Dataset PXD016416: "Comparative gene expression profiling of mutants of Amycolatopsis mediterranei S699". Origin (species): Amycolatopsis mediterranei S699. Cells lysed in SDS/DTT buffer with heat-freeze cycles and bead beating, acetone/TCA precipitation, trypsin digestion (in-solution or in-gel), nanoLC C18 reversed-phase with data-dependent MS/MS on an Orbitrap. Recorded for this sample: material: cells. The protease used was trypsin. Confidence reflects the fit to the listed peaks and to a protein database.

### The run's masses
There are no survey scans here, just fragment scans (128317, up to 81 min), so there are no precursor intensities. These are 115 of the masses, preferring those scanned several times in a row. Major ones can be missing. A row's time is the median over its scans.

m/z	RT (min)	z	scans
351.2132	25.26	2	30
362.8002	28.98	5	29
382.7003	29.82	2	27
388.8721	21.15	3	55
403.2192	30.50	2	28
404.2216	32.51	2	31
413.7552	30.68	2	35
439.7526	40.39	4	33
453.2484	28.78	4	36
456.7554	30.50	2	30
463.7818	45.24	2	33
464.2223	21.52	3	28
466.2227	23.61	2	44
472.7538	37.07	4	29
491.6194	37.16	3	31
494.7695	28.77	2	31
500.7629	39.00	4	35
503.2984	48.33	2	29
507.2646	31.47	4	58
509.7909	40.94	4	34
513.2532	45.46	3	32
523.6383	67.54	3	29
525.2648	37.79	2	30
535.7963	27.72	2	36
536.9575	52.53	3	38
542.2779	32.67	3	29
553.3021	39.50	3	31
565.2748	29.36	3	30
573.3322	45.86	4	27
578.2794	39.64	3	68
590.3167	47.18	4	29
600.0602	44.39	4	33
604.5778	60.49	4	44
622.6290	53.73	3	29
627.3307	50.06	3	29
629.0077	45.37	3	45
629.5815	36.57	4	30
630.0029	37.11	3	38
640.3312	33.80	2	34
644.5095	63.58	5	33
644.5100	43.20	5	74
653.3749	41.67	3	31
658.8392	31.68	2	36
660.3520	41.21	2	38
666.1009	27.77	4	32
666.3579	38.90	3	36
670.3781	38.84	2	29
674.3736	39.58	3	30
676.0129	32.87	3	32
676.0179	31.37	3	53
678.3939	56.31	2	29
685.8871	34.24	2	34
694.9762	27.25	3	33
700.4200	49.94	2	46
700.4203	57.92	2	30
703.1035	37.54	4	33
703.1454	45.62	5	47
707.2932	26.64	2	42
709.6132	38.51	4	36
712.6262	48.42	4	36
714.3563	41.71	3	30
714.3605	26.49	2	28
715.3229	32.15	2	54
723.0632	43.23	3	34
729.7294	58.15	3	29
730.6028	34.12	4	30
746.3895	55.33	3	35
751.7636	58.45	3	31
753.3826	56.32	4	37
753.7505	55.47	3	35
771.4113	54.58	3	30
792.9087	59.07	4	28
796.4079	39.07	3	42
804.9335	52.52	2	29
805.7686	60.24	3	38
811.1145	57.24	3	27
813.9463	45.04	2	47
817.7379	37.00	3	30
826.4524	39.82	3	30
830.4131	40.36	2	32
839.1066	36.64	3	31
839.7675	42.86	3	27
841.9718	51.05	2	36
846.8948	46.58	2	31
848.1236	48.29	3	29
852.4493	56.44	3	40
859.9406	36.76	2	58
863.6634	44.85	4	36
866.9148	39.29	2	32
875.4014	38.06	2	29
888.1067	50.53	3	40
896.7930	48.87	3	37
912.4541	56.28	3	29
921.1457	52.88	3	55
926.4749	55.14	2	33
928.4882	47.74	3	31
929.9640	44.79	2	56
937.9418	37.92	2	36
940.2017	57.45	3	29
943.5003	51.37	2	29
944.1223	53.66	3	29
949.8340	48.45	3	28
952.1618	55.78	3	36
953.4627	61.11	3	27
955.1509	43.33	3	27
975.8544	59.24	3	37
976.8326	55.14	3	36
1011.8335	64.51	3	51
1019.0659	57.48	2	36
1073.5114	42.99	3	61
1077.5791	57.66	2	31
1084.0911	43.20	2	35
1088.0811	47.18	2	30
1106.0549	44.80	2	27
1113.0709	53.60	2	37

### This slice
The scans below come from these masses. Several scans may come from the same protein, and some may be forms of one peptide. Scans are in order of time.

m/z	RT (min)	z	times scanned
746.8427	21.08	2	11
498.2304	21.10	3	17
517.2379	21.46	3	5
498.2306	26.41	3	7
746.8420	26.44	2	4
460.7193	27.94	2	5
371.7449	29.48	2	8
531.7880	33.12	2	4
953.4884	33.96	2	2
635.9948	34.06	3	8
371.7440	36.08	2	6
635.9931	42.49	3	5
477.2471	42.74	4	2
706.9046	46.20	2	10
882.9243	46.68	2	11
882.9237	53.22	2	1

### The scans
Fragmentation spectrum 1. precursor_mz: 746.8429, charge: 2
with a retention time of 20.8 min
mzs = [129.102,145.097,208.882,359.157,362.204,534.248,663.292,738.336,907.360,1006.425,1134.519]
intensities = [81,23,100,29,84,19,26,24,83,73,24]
Possible sequences:
- TAGEKVEDEGDGGTK 0.90
Protein: Electron transfer flavoprotein subunit beta (RAM_08400, A0A9R0U750)
Fragment assignments: y(1)-H2O (129.10); a(2) (145.10); b(4) (359.16); y(4) (362.20); y(6) (534.25); y(7) (663.29); precursor-NH3(2+) (738.34); y(9) (907.36); y(10) (1006.43); y(11) (1134.52)

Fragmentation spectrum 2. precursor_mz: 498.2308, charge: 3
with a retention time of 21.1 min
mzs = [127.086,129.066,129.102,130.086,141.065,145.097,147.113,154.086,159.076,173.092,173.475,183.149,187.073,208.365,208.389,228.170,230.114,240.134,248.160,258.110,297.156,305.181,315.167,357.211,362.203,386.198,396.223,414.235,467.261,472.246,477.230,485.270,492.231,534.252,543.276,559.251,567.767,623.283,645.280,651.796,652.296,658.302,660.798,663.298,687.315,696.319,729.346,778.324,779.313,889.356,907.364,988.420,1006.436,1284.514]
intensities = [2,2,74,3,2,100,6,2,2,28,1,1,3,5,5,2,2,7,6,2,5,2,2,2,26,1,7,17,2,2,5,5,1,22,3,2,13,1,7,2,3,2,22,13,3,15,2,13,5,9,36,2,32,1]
Same neutral mass as scan 1, at another charge and at about the same time. Shared peaks include that scan's y(4), y(6), y(7), y(9) and y(10).
Possible sequences:
- TAGEKVEDEGDGGTK 0.99
Protein: Electron transfer flavoprotein subunit beta (RAM_08400, A0A9R0U750)
Fragment assignments: int AG (129.07); y(1)-H2O (129.10); y(1)-NH3 (130.09); int GT-H2O (141.07); a(2) (145.10); y(1) (147.11); int GT (159.08); b(2) (173.09); int GE (187.07); int KV (228.17); b(3) (230.11); y(2) (248.16); int AGE (258.11); int GEK-H2O (297.16); y(3) (305.18); int GEK (315.17); int EKV (357.21); y(4) (362.20); int GEKV (414.24); y(5) (477.23); precursor-H2O(3+) (492.23); y(6) (534.25); y(11)-NH3(2+) (559.25); y(11)(2+) (567.77); y(12)-H2O(2+) (623.28); y(7)-H2O (645.28); y(13)-H2O(2+) (651.80); y(13)-H2O(2+) isotope (652.30); y(13)(2+) (660.80); y(7) (663.30); y(14)-H2O(2+) (687.32); y(14)(2+) (696.32); y(8) (778.32); y(9)-H2O (889.36); y(9) (907.36); y(10)-H2O (988.42); y(10) (1006.44)

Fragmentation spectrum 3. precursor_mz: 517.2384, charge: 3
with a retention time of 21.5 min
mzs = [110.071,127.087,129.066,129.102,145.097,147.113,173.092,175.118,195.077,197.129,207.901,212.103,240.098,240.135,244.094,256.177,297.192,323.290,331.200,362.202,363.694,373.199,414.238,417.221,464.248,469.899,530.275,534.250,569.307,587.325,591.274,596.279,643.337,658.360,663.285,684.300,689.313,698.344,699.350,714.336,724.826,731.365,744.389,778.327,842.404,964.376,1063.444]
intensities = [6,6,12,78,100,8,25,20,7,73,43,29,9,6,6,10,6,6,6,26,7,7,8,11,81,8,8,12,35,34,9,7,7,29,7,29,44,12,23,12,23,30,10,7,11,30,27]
Possible sequences:
- TAGEKVE[+57.0215]DEGDGGTK 0.45
- TAGEKVEDEGD[+57.0215]GGTK 0.15
- TAGEKVED[+57.0215]EGDGGTK 0.15
- another sequence or form 0.25
Positional isomers that this scan does not fully resolve.
Protein: Electron transfer flavoprotein subunit beta (RAM_08400, A0A9R0U750), if the peptide is right
Fragment assignments, taking the likeliest candidate: y(1)-H2O (129.10); a(2) (145.10); y(1) (147.11); b(2) (173.09); b(3)-H2O (212.10); y(4) (362.20); y(6) (534.25); y(11)(2+) (596.28); y(7) (663.29); y(13)(2+) (689.31); y(14)(2+) (724.83); y(8) (778.33); y(9) (964.38); y(10) (1063.44)

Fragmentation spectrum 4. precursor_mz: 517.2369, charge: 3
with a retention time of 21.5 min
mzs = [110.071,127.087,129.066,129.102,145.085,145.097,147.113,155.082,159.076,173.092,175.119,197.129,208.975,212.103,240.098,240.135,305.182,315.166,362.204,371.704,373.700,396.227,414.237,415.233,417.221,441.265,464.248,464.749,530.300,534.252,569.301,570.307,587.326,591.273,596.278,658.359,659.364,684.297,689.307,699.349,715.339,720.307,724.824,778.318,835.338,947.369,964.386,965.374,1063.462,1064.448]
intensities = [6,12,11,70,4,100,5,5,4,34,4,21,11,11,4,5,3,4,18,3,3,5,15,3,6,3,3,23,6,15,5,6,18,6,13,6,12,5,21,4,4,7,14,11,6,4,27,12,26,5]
Relative to scan 1, this peptide measures about 57.02 Da heavier. Shared peaks include scan 1's y(4). Shifted by that mass: that scan's y(6) to 591.27, y(9) to 964.39, y(10) to 1063.46.
Possible sequences:
- TAGEKVEDEGD[+57.0215]GGTK 0.55
- TAGEKVEDE[+57.0215]GDGGTK 0.10
- another sequence or form 0.35
Positional isomers that this scan does not fully resolve.
Protein: Electron transfer flavoprotein subunit beta (RAM_08400, A0A9R0U750), if the peptide is right
Fragment assignments, taking the likeliest candidate: int AG (129.07); y(1)-H2O (129.10); a(2) (145.10); y(1) (147.11); b(2)-H2O (155.08); int GT (159.08); b(2) (173.09); b(3)-H2O (212.10); y(3) (305.18); int GEK (315.17); y(4) (362.20); int GEKV (414.24); y(5) (534.25); y(6) (591.27); y(11)(2+) (596.28); y(13)(2+) (689.31); y(14)(2+) (724.82); y(8) (835.34); y(9) (964.39); y(10) (1063.46)

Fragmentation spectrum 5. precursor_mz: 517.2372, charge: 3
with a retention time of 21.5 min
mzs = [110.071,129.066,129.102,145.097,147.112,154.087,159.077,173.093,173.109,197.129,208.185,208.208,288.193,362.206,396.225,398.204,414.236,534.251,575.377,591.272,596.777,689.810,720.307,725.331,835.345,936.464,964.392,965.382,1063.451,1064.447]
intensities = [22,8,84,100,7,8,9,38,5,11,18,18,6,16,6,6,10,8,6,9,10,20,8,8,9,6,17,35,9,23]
Relative to scan 1, this peptide measures about 57.02 Da heavier. Recurring here: scan 1's y(4). Shifted by that mass: scan 1's y(6) to 591.27, y(7) to 720.31, y(9) to 964.39, y(10) to 1063.45.
Possible sequences:
- TAGEKVEDEGD[+57.0215]GGTK 0.60
- TAGEKVEDE[+57.0215]GDGGTK 0.10
- another sequence or form 0.30
Positional isomers that this scan does not fully resolve.
Protein: Electron transfer flavoprotein subunit beta (RAM_08400, A0A9R0U750), if the peptide is right
Fragment assignments, taking the likeliest candidate: int AG (129.07); y(1)-H2O (129.10); a(2) (145.10); y(1) (147.11); int GT (159.08); b(2) (173.09); y(4) (362.21); int GEKV (414.24); y(5) (534.25); y(6) (591.27); y(7) (720.31); y(8) (835.35); y(9) (964.39); y(10) (1063.45)

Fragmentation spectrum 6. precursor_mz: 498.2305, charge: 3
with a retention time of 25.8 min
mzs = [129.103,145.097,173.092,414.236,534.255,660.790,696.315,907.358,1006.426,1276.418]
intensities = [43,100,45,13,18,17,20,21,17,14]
Same precursor as scan 2, but 5 min later. Recurring here: that scan's b(2), y(6), y(9), y(10), y(13)(2+) and y(14)(2+).
Possible sequences:
- TAGEKVEDEGDGGTK 0.90
Protein: Electron transfer flavoprotein subunit beta (RAM_08400, A0A9R0U750)
Fragment assignments: y(1)-H2O (129.10); a(2) (145.10); b(2) (173.09); int GEKV (414.24); y(6) (534.26); y(13)(2+) (660.79); y(14)(2+) (696.32); y(9) (907.36); y(10) (1006.43)

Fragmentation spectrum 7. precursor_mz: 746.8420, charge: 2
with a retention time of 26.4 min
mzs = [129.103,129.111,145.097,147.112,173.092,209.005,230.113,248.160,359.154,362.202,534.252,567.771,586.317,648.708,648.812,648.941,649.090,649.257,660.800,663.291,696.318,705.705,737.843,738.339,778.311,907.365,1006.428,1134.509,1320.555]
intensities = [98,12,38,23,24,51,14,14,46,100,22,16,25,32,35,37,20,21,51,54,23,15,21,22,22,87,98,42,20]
The same neutral mass as scan 6, in a different charge state. The peaks in common include that scan's b(2), y(6), y(9), y(10), y(13)(2+) and y(14)(2+).
Possible sequences:
- TAGEKVEDEGDGGTK 0.99
Protein: Electron transfer flavoprotein subunit beta (RAM_08400, A0A9R0U750)
Fragment assignments: y(1)-H2O (129.10); a(2) (145.10); y(1) (147.11); b(2) (173.09); b(3) (230.11); y(2) (248.16); b(4) (359.15); y(4) (362.20); y(6) (534.25); y(11)(2+) (567.77); b(6) (586.32); y(13)(2+) (660.80); y(7) (663.29); y(14)(2+) (696.32); precursor-H2O(2+) (737.84); precursor-NH3(2+) (738.34); y(8) (778.31); y(9) (907.37); y(10) (1006.43); y(11) (1134.51)

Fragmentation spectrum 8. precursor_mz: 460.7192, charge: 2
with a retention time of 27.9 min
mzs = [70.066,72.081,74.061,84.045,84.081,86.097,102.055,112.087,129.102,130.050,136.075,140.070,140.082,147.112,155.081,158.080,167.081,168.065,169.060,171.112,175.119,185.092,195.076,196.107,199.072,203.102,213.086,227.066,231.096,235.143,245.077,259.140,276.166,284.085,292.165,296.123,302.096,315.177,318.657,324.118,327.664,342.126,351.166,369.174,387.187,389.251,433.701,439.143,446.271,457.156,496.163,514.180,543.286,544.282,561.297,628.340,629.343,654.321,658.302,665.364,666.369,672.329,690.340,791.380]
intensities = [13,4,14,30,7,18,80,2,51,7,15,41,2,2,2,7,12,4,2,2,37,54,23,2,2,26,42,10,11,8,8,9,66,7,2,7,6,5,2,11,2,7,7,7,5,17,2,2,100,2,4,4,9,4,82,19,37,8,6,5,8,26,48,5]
Possible sequences:
- ETEDGLTR 0.99
Protein: Electron transfer flavoprotein subunit beta (RAM_08400, A0A9R0U750)
Fragment assignments: imm T (74.06); imm E-H2O (84.05); imm L/I (86.10); a(1) (102.06); imm R-NH3 (112.09); int GL (171.11); y(1) (175.12); a(2) (203.10); b(2)-H2O (213.09); int ED-H2O (227.07); b(2) (231.10); int ED (245.08); y(2)-NH3 (259.14); y(2) (276.17); int EDG-H2O (284.09); int EDG (302.10); b(3)-H2O (342.13); int DGLT (387.19); y(3) (389.25); y(4) (446.27); b(4)-H2O (457.16); b(5)-H2O (514.18); y(5)-H2O (543.29); y(5) (561.30); y(6)-H2O (672.33); y(6) (690.34); y(7) (791.38)

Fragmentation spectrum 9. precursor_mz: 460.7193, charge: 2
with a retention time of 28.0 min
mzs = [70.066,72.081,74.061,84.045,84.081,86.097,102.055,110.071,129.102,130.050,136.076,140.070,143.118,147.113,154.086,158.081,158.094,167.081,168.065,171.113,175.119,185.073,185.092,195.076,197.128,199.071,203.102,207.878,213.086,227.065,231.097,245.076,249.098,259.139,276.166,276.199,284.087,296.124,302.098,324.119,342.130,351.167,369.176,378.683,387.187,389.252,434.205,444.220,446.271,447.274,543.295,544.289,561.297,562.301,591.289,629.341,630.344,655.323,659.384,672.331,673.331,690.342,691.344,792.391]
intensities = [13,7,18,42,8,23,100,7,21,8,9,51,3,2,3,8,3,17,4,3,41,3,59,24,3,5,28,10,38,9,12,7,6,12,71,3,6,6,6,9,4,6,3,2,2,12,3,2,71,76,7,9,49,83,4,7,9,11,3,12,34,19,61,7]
The same precursor as scan 8 and at about the same time. Shared peaks include that scan's b(2), y(1), y(2), y(3), y(4), y(5) and y(6).
Possible sequences:
- ETEDGLTR 0.99
Protein: Electron transfer flavoprotein subunit beta (RAM_08400, A0A9R0U750)
Fragment assignments: imm T (74.06); imm E-H2O (84.05); imm L/I (86.10); a(1) (102.06); int GL-CO (143.12); y(1)-NH3 (158.09); int GL (171.11); y(1) (175.12); a(2) (203.10); b(2)-H2O (213.09); int ED-H2O (227.07); b(2) (231.10); int ED (245.08); y(2)-NH3 (259.14); y(2) (276.17); int EDG-H2O (284.09); int EDG (302.10); b(3)-H2O (342.13); int DGLT (387.19); y(3) (389.25); y(4) (446.27); y(5) (561.30); y(6)-H2O (672.33); y(6) (690.34)

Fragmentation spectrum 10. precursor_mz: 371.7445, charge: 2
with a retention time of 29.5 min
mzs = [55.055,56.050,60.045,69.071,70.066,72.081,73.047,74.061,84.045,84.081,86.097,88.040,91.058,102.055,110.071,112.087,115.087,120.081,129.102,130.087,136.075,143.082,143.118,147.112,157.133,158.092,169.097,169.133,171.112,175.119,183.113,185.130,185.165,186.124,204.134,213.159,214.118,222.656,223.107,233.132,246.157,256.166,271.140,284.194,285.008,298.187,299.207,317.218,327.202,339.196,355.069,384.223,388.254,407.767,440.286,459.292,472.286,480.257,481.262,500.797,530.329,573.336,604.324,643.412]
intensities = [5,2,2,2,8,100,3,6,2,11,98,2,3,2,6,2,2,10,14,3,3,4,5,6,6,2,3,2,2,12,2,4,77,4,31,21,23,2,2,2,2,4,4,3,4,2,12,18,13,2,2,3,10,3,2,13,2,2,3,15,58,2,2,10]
Possible sequences:
- VLAAAIGK 0.99
Protein: Electron transfer flavoprotein subunit beta (RAM_08400, A0A9R0U750)
Fragment assignments: imm V (72.08); imm K-NH3 (84.08); imm L/I (86.10); int AA-CO (115.09); y(1)-H2O (129.10); y(1)-NH3 (130.09); int AA (143.08); int IG-CO (143.12); y(1) (147.11); int LA-CO (157.13); int IG (171.11); int LA (185.13); a(2) (185.17); y(2)-H2O (186.12); y(2) (204.13); b(2) (213.16); int AAA (214.12); int LAA (256.17); b(3) (284.19); y(3)-H2O (299.21); y(3) (317.22); int LAAA (327.20); y(4) (388.25); y(5) (459.29); y(6) (530.33); y(7) (643.41)

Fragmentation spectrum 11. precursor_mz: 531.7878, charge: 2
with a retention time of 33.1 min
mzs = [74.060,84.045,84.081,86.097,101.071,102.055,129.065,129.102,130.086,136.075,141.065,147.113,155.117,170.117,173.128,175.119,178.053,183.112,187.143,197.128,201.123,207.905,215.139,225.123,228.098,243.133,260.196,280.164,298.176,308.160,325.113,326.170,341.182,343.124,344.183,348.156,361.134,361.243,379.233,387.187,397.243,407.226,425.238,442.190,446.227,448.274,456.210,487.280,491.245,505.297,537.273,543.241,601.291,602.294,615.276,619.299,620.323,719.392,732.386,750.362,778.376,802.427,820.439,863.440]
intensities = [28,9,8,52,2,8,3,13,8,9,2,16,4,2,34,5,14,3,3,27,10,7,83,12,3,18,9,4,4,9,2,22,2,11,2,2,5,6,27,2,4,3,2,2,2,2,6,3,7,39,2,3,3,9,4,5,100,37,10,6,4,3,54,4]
Possible sequences:
- ELTVDGSTIK 0.99
Protein: Electron transfer flavoprotein subunit beta (RAM_08400, A0A9R0U750)
Fragment assignments: imm T (74.06); imm E-H2O (84.05); imm K-NH3 (84.08); imm L/I (86.10); a(1) (102.06); y(1)-H2O (129.10); y(1)-NH3 (130.09); y(1) (147.11); int TV-CO (173.13); int TV-H2O (183.11); int TV (201.12); a(2) (215.14); b(2)-H2O (225.12); b(2) (243.13); y(2) (260.20); b(3)-H2O (326.17); b(3) (344.18); int DGST (361.13); y(3) (361.24); b(4)-H2O (425.24); y(4) (448.27); y(5) (505.30); y(6) (620.32); y(7) (719.39); y(8)-H2O (802.43); y(8) (820.44)
Likely co-fragmented peptide: IKESEYLLQSQEK (3+), giving y(4) (491.25); y(5) (619.30); y(6) (732.39); b(6) (750.36)

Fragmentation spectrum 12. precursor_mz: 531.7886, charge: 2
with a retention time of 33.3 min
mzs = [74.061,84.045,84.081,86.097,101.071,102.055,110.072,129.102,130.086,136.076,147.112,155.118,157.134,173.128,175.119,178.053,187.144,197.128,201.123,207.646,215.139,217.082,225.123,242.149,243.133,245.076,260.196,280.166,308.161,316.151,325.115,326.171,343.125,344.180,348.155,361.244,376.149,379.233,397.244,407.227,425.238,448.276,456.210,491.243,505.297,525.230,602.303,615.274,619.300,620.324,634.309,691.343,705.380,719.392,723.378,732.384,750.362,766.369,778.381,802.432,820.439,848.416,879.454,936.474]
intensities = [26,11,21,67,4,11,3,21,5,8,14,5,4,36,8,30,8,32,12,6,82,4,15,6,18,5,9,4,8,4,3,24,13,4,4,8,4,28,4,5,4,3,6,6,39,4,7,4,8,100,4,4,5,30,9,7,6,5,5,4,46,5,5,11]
The same precursor as scan 11 and at about the same time. Recurring here: scan 11's y(1), y(2), y(3), y(4), y(5), y(6), y(7) and y(8).
Possible sequences:
- ELTVDGSTIK 0.99
Protein: Electron transfer flavoprotein subunit beta (RAM_08400, A0A9R0U750)
Fragment assignments: imm T (74.06); imm E-H2O (84.05); imm K-NH3 (84.08); imm L/I (86.10); a(1) (102.06); y(1)-H2O (129.10); y(1)-NH3 (130.09); y(1) (147.11); int TV-CO (173.13); int TV (201.12); a(2) (215.14); b(2)-H2O (225.12); b(2) (243.13); y(2) (260.20); int TVD (316.15); b(3)-H2O (326.17); b(3) (344.18); y(3) (361.24); b(4)-H2O (425.24); y(4) (448.28); y(5) (505.30); y(6) (620.32); y(7) (719.39); y(8)-H2O (802.43); y(8) (820.44)
Likely co-fragmented peptide: IKESEYLLQSQEK (3+), giving y(4) (491.24); y(5) (619.30); y(6) (732.38); b(6) (750.36)

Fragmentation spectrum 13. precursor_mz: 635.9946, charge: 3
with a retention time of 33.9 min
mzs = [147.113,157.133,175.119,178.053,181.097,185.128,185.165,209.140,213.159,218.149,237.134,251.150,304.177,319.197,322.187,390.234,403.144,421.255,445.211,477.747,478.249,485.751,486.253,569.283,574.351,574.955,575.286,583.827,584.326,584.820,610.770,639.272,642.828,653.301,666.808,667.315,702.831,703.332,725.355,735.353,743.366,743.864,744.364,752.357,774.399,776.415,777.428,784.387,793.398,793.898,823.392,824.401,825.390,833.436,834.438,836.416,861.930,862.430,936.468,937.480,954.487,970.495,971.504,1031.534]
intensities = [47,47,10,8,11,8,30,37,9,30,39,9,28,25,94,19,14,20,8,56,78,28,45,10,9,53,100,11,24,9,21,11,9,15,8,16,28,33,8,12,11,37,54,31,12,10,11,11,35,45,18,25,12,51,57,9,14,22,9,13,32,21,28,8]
Possible sequences:
- AIHVSDEALHGSDAIATAK 0.99
Protein: Electron transfer flavoprotein subunit beta (RAM_08400, A0A9R0U750)
Fragment assignments: y(1) (147.11); a(2) (157.13); b(2) (185.13); y(2) (218.15); b(3)-H2O (304.18); y(3) (319.20); b(3) (322.19); y(4) (390.23); int SDEA (403.14); b(4) (421.26); y(10)(2+) (485.75); y(6) (574.35); b(13)(2+) (666.81); y(15)(2+) (743.37); b(7) (752.36); y(8) (776.42); y(16)-NH3(2+) (784.39); b(8) (823.39); y(9) (833.44); b(9) (936.47); y(10) (970.50)

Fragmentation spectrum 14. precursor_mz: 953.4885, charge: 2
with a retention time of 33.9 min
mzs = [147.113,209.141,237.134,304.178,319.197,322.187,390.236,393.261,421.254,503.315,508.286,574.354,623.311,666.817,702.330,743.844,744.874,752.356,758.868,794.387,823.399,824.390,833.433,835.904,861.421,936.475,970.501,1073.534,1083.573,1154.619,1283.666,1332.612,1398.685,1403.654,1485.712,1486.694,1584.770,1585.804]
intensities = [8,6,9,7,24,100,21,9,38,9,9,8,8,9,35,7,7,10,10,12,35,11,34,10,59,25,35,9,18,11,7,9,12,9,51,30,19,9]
The same neutral mass as scan 13, at another charge and at about the same time. Shared peaks include scan 13's b(9), b(13)(2+), y(1), y(3), y(4), y(6), y(9) and y(10).
Possible sequences:
- AIHVSDEALHGSDAIATAK 0.99
Protein: Electron transfer flavoprotein subunit beta (RAM_08400, A0A9R0U750)
Fragment assignments: y(1) (147.11); int HV-CO (209.14); int HV (237.13); b(3)-H2O (304.18); y(3) (319.20); b(3) (322.19); y(4) (390.24); a(4) (393.26); b(4) (421.25); y(5) (503.32); b(5) (508.29); y(6) (574.35); b(6) (623.31); b(13)(2+) (666.82); b(14)(2+) (702.33); b(7) (752.36); b(15)(2+) (758.87); b(16)(2+) (794.39); b(8) (823.40); y(9) (833.43); b(17)-H2O(2+) (835.90); y(17)(2+) (861.42); b(9) (936.48); y(10) (970.50); b(10) (1073.53); y(11) (1083.57); y(12) (1154.62); y(13) (1283.67); b(13) (1332.61); y(14) (1398.69); b(14) (1403.65); y(15) (1485.71); y(16) (1584.77)

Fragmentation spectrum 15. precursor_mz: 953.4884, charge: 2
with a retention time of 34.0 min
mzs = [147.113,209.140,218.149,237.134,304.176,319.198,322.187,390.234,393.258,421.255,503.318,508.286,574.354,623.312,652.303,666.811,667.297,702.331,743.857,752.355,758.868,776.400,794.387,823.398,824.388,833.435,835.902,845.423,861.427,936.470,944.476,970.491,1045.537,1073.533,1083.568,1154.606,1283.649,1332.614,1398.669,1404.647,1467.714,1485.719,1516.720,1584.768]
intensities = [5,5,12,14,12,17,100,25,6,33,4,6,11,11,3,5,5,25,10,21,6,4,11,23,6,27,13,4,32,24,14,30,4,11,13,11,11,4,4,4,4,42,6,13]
The same precursor as scan 14 and at about the same time. Recurring here: that scan's y(10), y(11), y(12), y(13), y(14), y(15), y(16) and y(17)(2+).
Possible sequences:
- AIHVSDEALHGSDAIATAK 0.99
Protein: Electron transfer flavoprotein subunit beta (RAM_08400, A0A9R0U750)
Fragment assignments: y(1) (147.11); int HV-CO (209.14); y(2) (218.15); int HV (237.13); b(3)-H2O (304.18); y(3) (319.20); b(3) (322.19); y(4) (390.23); a(4) (393.26); b(4) (421.26); y(5) (503.32); b(5) (508.29); y(6) (574.35); b(6) (623.31); b(13)(2+) (666.81); b(14)(2+) (702.33); b(7) (752.36); b(15)(2+) (758.87); y(8) (776.40); b(16)(2+) (794.39); b(8) (823.40); y(9) (833.44); b(17)-H2O(2+) (835.90); y(17)(2+) (861.43); b(9) (936.47); precursor-H2O(2+) (944.48); y(10) (970.49); a(10) (1045.54); b(10) (1073.53); y(11) (1083.57); y(12) (1154.61); y(13) (1283.65); b(13) (1332.61); y(14) (1398.67); y(15)-H2O (1467.71); y(15) (1485.72); b(15) (1516.72); y(16) (1584.77)

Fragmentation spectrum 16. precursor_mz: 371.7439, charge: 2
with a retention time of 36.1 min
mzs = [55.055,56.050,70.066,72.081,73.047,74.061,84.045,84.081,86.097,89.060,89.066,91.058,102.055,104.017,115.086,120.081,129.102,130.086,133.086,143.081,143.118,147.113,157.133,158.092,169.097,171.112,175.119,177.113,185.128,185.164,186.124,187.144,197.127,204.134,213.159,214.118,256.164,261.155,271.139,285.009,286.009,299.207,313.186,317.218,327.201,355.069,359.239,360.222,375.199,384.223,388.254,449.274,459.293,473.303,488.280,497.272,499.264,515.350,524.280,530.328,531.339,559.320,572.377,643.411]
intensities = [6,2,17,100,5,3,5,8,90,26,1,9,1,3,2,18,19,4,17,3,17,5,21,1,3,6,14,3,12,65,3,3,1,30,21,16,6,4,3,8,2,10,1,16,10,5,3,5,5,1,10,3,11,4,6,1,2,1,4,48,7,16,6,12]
The same precursor as scan 10, but 7 min later. Recurring here: scan 10's b(2), y(1), y(2), y(3), y(4), y(5), y(6) and y(7).
Possible sequences:
- VLAAAIGK 0.99
Protein: Electron transfer flavoprotein subunit beta (RAM_08400, A0A9R0U750)
Fragment assignments: imm V (72.08); imm K-NH3 (84.08); imm L/I (86.10); int AA-CO (115.09); y(1)-H2O (129.10); y(1)-NH3 (130.09); int AA (143.08); int IG-CO (143.12); y(1) (147.11); int LA-CO (157.13); int IG (171.11); int LA (185.13); a(2) (185.16); y(2)-H2O (186.12); y(2) (204.13); b(2) (213.16); int AAA (214.12); int LAA (256.16); y(3)-H2O (299.21); int AAIG (313.19); y(3) (317.22); int LAAA (327.20); y(4) (388.25); y(5) (459.29); y(6) (530.33); y(7) (643.41)

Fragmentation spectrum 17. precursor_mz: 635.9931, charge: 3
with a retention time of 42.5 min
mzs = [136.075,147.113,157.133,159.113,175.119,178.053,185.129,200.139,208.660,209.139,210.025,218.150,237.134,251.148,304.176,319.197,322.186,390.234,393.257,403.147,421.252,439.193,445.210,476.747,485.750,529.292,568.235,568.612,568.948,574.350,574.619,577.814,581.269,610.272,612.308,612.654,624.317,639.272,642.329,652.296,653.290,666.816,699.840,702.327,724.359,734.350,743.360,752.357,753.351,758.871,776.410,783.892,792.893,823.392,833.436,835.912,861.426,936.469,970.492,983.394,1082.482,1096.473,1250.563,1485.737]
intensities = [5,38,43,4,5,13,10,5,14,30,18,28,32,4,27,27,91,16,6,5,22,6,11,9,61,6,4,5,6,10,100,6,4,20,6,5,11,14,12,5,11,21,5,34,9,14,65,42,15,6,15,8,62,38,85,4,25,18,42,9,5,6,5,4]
Same precursor as scan 13, but 9 min later. The peaks in common include scan 13's y(3), y(4), y(6), y(8), y(9), y(10), y(10)(2+) and y(15)(2+).
Possible sequences:
- AIHVSDEALHGSDAIATAK 0.99
Protein: Electron transfer flavoprotein subunit beta (RAM_08400, A0A9R0U750)
Fragment assignments: y(1) (147.11); a(2) (157.13); b(2) (185.13); y(2)-H2O (200.14); int HV-CO (209.14); y(2) (218.15); int HV (237.13); int IH (251.15); b(3)-H2O (304.18); y(3) (319.20); b(3) (322.19); y(4) (390.23); a(4) (393.26); int SDEA (403.15); b(4) (421.25); int HVSD (439.19); y(10)-H2O(2+) (476.75); y(10)(2+) (485.75); y(6) (574.35); y(17)(3+) (574.62); y(12)(2+) (577.81); y(18)(3+) (612.31); y(13)(2+) (642.33); b(13)(2+) (666.82); y(14)(2+) (699.84); b(14)(2+) (702.33); a(7) (724.36); b(7)-H2O (734.35); y(15)(2+) (743.36); b(7) (752.36); b(15)(2+) (758.87); y(8) (776.41); y(16)-H2O(2+) (783.89); y(16)(2+) (792.89); b(8) (823.39); y(9) (833.44); b(17)-H2O(2+) (835.91); y(17)(2+) (861.43); b(9) (936.47); y(10) (970.49); y(15) (1485.74)

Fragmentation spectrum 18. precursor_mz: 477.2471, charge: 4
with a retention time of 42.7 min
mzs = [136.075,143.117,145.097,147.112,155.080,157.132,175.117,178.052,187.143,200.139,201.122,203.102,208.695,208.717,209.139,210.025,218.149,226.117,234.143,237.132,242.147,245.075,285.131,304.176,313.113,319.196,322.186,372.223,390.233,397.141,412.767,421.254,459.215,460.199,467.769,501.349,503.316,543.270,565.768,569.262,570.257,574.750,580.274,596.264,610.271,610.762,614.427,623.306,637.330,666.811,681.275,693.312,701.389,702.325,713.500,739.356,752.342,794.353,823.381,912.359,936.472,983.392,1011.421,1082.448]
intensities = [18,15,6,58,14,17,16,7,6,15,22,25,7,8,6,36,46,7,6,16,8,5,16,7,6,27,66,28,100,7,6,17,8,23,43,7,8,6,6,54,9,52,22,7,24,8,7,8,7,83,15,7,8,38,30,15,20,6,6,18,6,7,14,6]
The same neutral mass as scan 17, in a different charge state and at about the same time. Recurring here: scan 17's b(4), b(9), b(13)(2+), b(14)(2+), y(1), y(2), y(3) and y(4).
Possible sequences:
- AIHVSDEALHGSDAIATAK 0.99
Protein: Electron transfer flavoprotein subunit beta (RAM_08400, A0A9R0U750)
Fragment assignments: y(1) (147.11); a(2) (157.13); y(2)-H2O (200.14); y(2)-NH3 (201.12); int HV-CO (209.14); y(2) (218.15); int HV (237.13); int DE (245.08); b(3)-H2O (304.18); y(3) (319.20); b(3) (322.19); y(4)-H2O (372.22); y(4) (390.23); b(4) (421.25); y(5) (503.32); b(6) (623.31); b(13)(2+) (666.81); b(14)(2+) (702.33); b(9) (936.47)

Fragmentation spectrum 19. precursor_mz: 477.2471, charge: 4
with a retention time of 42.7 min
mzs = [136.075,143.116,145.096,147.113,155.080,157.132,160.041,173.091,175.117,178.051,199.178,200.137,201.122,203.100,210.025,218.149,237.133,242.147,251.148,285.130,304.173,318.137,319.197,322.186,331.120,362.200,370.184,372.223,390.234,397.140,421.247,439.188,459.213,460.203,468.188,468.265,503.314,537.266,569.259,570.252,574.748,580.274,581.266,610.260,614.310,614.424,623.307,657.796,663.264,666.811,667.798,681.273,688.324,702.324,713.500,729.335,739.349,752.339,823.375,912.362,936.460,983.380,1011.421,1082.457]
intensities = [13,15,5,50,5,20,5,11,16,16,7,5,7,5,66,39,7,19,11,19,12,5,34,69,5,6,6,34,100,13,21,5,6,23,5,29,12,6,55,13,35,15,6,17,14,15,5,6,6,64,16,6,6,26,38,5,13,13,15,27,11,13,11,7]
Same precursor as scan 18 and at about the same time. The peaks in common include scan 18's b(9), b(13)(2+), b(14)(2+), y(1), y(2), y(3), y(4) and y(5).
Possible sequences:
- AIHVSDEALHGSDAIATAK 0.99
Protein: Electron transfer flavoprotein subunit beta (RAM_08400, A0A9R0U750)
Fragment assignments: int AT-CO (145.10); y(1) (147.11); int AT-H2O (155.08); a(2) (157.13); int AT (173.09); y(2)-H2O (200.14); y(2)-NH3 (201.12); y(2) (218.15); int HV (237.13); int IH (251.15); b(3)-H2O (304.17); y(3) (319.20); b(3) (322.19); y(4)-H2O (372.22); y(4) (390.23); int HVSD (439.19); y(5) (503.31); b(10)(2+) (537.27); b(6) (623.31); b(13)-H2O(2+) (657.80); b(13)(2+) (666.81); b(14)(2+) (702.32); b(9) (936.46)

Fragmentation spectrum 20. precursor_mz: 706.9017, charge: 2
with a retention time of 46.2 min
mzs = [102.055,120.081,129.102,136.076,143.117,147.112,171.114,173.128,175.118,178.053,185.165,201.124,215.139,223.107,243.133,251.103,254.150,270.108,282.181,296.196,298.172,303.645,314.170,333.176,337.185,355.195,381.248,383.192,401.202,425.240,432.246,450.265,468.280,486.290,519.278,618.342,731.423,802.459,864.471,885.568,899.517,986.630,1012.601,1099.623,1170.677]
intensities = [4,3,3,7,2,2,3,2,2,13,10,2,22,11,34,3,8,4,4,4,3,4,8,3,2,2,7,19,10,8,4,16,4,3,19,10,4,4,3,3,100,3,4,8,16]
Possible sequences:
- LEASLPAIVSVGEK 0.99
Protein: Electron transfer flavoprotein subunit beta (RAM_08400, A0A9R0U750)
Fragment assignments: imm E (102.06); y(1)-H2O (129.10); y(1) (147.11); int SL-CO (173.13); int SL (201.12); a(2) (215.14); b(2) (243.13); int LPA (282.18); b(3) (314.17); y(3) (333.18); int PAIV (381.25); b(4)-H2O (383.19); b(4) (401.20); y(4) (432.25); y(9)(2+) (450.27); int PAIVS (468.28); y(5) (519.28); y(6) (618.34); y(7) (731.42); y(8) (802.46); y(9) (899.52); y(10) (1012.60); y(11) (1099.62); y(12) (1170.68)

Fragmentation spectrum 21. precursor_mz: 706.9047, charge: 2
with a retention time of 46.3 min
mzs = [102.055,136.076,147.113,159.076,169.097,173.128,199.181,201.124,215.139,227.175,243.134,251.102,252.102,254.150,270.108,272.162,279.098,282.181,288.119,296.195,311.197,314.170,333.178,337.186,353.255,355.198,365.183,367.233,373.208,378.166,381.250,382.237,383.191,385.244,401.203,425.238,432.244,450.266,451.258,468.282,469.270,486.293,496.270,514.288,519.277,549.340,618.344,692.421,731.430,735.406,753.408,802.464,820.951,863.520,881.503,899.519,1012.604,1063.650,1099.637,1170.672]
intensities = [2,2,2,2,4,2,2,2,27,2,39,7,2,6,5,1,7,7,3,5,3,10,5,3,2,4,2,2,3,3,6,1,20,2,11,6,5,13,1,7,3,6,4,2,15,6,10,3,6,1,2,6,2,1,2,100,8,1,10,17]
The same precursor as scan 20 and at about the same time. Shared peaks include scan 20's y(6), y(7), y(8), y(9), y(9)(2+), y(10), y(11) and y(12).
Possible sequences:
- LEASLPAIVSVGEK 0.99
Protein: Electron transfer flavoprotein subunit beta (RAM_08400, A0A9R0U750)
Fragment assignments: imm E (102.06); y(1) (147.11); int AS (159.08); int PA (169.10); int SL-CO (173.13); int SL (201.12); a(2) (215.14); b(2) (243.13); int ASL-H2O (254.15); int EAS-H2O (270.11); int ASL (272.16); int LPA (282.18); int EAS (288.12); b(3) (314.17); y(3) (333.18); a(4) (373.21); int PAIV (381.25); b(4)-H2O (383.19); b(4) (401.20); y(4) (432.24); y(9)(2+) (450.27); int PAIVS (468.28); a(5) (486.29); b(5) (514.29); y(5) (519.28); y(6) (618.34); y(7) (731.43); y(8) (802.46); y(9)-H2O (881.50); y(9) (899.52); y(10) (1012.60); y(11) (1099.64); y(12) (1170.67)

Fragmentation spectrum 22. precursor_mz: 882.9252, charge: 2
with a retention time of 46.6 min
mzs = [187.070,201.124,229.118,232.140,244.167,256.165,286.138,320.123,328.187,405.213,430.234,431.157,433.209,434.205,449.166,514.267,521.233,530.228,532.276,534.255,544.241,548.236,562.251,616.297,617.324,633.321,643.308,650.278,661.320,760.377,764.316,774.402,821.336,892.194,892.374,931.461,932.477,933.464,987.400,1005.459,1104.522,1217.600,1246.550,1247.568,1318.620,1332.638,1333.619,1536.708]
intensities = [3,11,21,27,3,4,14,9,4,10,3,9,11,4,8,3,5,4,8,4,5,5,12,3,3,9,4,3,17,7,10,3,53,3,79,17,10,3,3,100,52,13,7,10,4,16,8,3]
Possible sequences:
- VEGFDLVIAGNESSDGR 0.99
Protein: Electron transfer flavoprotein subunit beta (RAM_08400, A0A9R0U750)
Fragment assignments: int EG (187.07); a(2) (201.12); b(2) (229.12); y(2) (232.14); b(3) (286.14); int GFD (320.12); int DLV (328.19); a(4) (405.21); b(4) (433.21); y(4) (434.21); int EGFD (449.17); y(5) (521.23); b(5)-H2O (530.23); b(5) (548.24); a(6) (633.32); b(6)-H2O (643.31); y(6) (650.28); b(6) (661.32); b(7) (760.38); y(7) (764.32); y(8) (821.34); y(9) (892.37); y(10) (1005.46); y(11) (1104.52); y(12) (1217.60); y(13) (1332.64); y(15) (1536.71)

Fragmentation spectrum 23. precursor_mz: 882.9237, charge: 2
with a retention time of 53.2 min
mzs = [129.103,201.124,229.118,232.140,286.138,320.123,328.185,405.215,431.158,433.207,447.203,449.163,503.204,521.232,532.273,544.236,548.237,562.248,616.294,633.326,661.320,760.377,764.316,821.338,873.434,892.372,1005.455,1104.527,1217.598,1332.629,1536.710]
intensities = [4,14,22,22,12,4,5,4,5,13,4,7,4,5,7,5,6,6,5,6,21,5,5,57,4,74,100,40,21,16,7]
Same precursor as scan 22, but 7 min later. The peaks in common include that scan's y(7), y(8), y(9), y(10), y(11), y(12), y(13) and y(15).
Possible sequences:
- VEGFDLVIAGNESSDGR 0.99
Protein: Electron transfer flavoprotein subunit beta (RAM_08400, A0A9R0U750)
Fragment assignments: a(2) (201.12); b(2) (229.12); y(2) (232.14); b(3) (286.14); int GFD (320.12); int DLV (328.19); b(4) (433.21); int EGFD (449.16); y(5) (521.23); b(5) (548.24); a(6) (633.33); b(6) (661.32); b(7) (760.38); y(7) (764.32); y(8) (821.34); y(9) (892.37); y(10) (1005.46); y(11) (1104.53); y(12) (1217.60); y(13) (1332.63); y(15) (1536.71)

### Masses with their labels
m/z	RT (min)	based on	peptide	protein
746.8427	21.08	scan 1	TAGEKVEDEGDGGTK	Electron transfer flavoprotein subunit beta (A0A9R0U750)
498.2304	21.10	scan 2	TAGEKVEDEGDGGTK	Electron transfer flavoprotein subunit beta (A0A9R0U750)
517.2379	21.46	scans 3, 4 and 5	TAGEKVEDEGD[+57.0215]GGTK (uncertain)	Electron transfer flavoprotein subunit beta (A0A9R0U750), if the peptide is right
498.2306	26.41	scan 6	TAGEKVEDEGDGGTK	Electron transfer flavoprotein subunit beta (A0A9R0U750)
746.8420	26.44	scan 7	TAGEKVEDEGDGGTK	Electron transfer flavoprotein subunit beta (A0A9R0U750)
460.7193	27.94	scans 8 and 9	ETEDGLTR	Electron transfer flavoprotein subunit beta (A0A9R0U750)
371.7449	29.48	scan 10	VLAAAIGK	Electron transfer flavoprotein subunit beta (A0A9R0U750)
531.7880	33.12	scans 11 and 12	ELTVDGSTIK	Electron transfer flavoprotein subunit beta (A0A9R0U750)
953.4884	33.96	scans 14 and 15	AIHVSDEALHGSDAIATAK	Electron transfer flavoprotein subunit beta (A0A9R0U750)
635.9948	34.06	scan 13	AIHVSDEALHGSDAIATAK	Electron transfer flavoprotein subunit beta (A0A9R0U750)
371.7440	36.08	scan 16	VLAAAIGK	Electron transfer flavoprotein subunit beta (A0A9R0U750)
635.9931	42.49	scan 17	AIHVSDEALHGSDAIATAK	Electron transfer flavoprotein subunit beta (A0A9R0U750)
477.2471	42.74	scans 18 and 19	AIHVSDEALHGSDAIATAK	Electron transfer flavoprotein subunit beta (A0A9R0U750)
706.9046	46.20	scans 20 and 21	LEASLPAIVSVGEK	Electron transfer flavoprotein subunit beta (A0A9R0U750)
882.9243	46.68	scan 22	VEGFDLVIAGNESSDGR	Electron transfer flavoprotein subunit beta (A0A9R0U750)
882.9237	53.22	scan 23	VEGFDLVIAGNESSDGR	Electron transfer flavoprotein subunit beta (A0A9R0U750)

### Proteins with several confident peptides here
- Scans 1, 2, 6, 7, 8, 9, 10, 11, 12, 13, 14, 15, 16, 17, 18, 19, 20, 21, 22 and 23: 7 peptides of Electron transfer flavoprotein subunit beta (RAM_08400, A0A9R0U750). These scans cover residues 83-126, 148-157, 161-182 and 236-250 of its 261 residues. Scans 3, 4 and 5 may belong here too.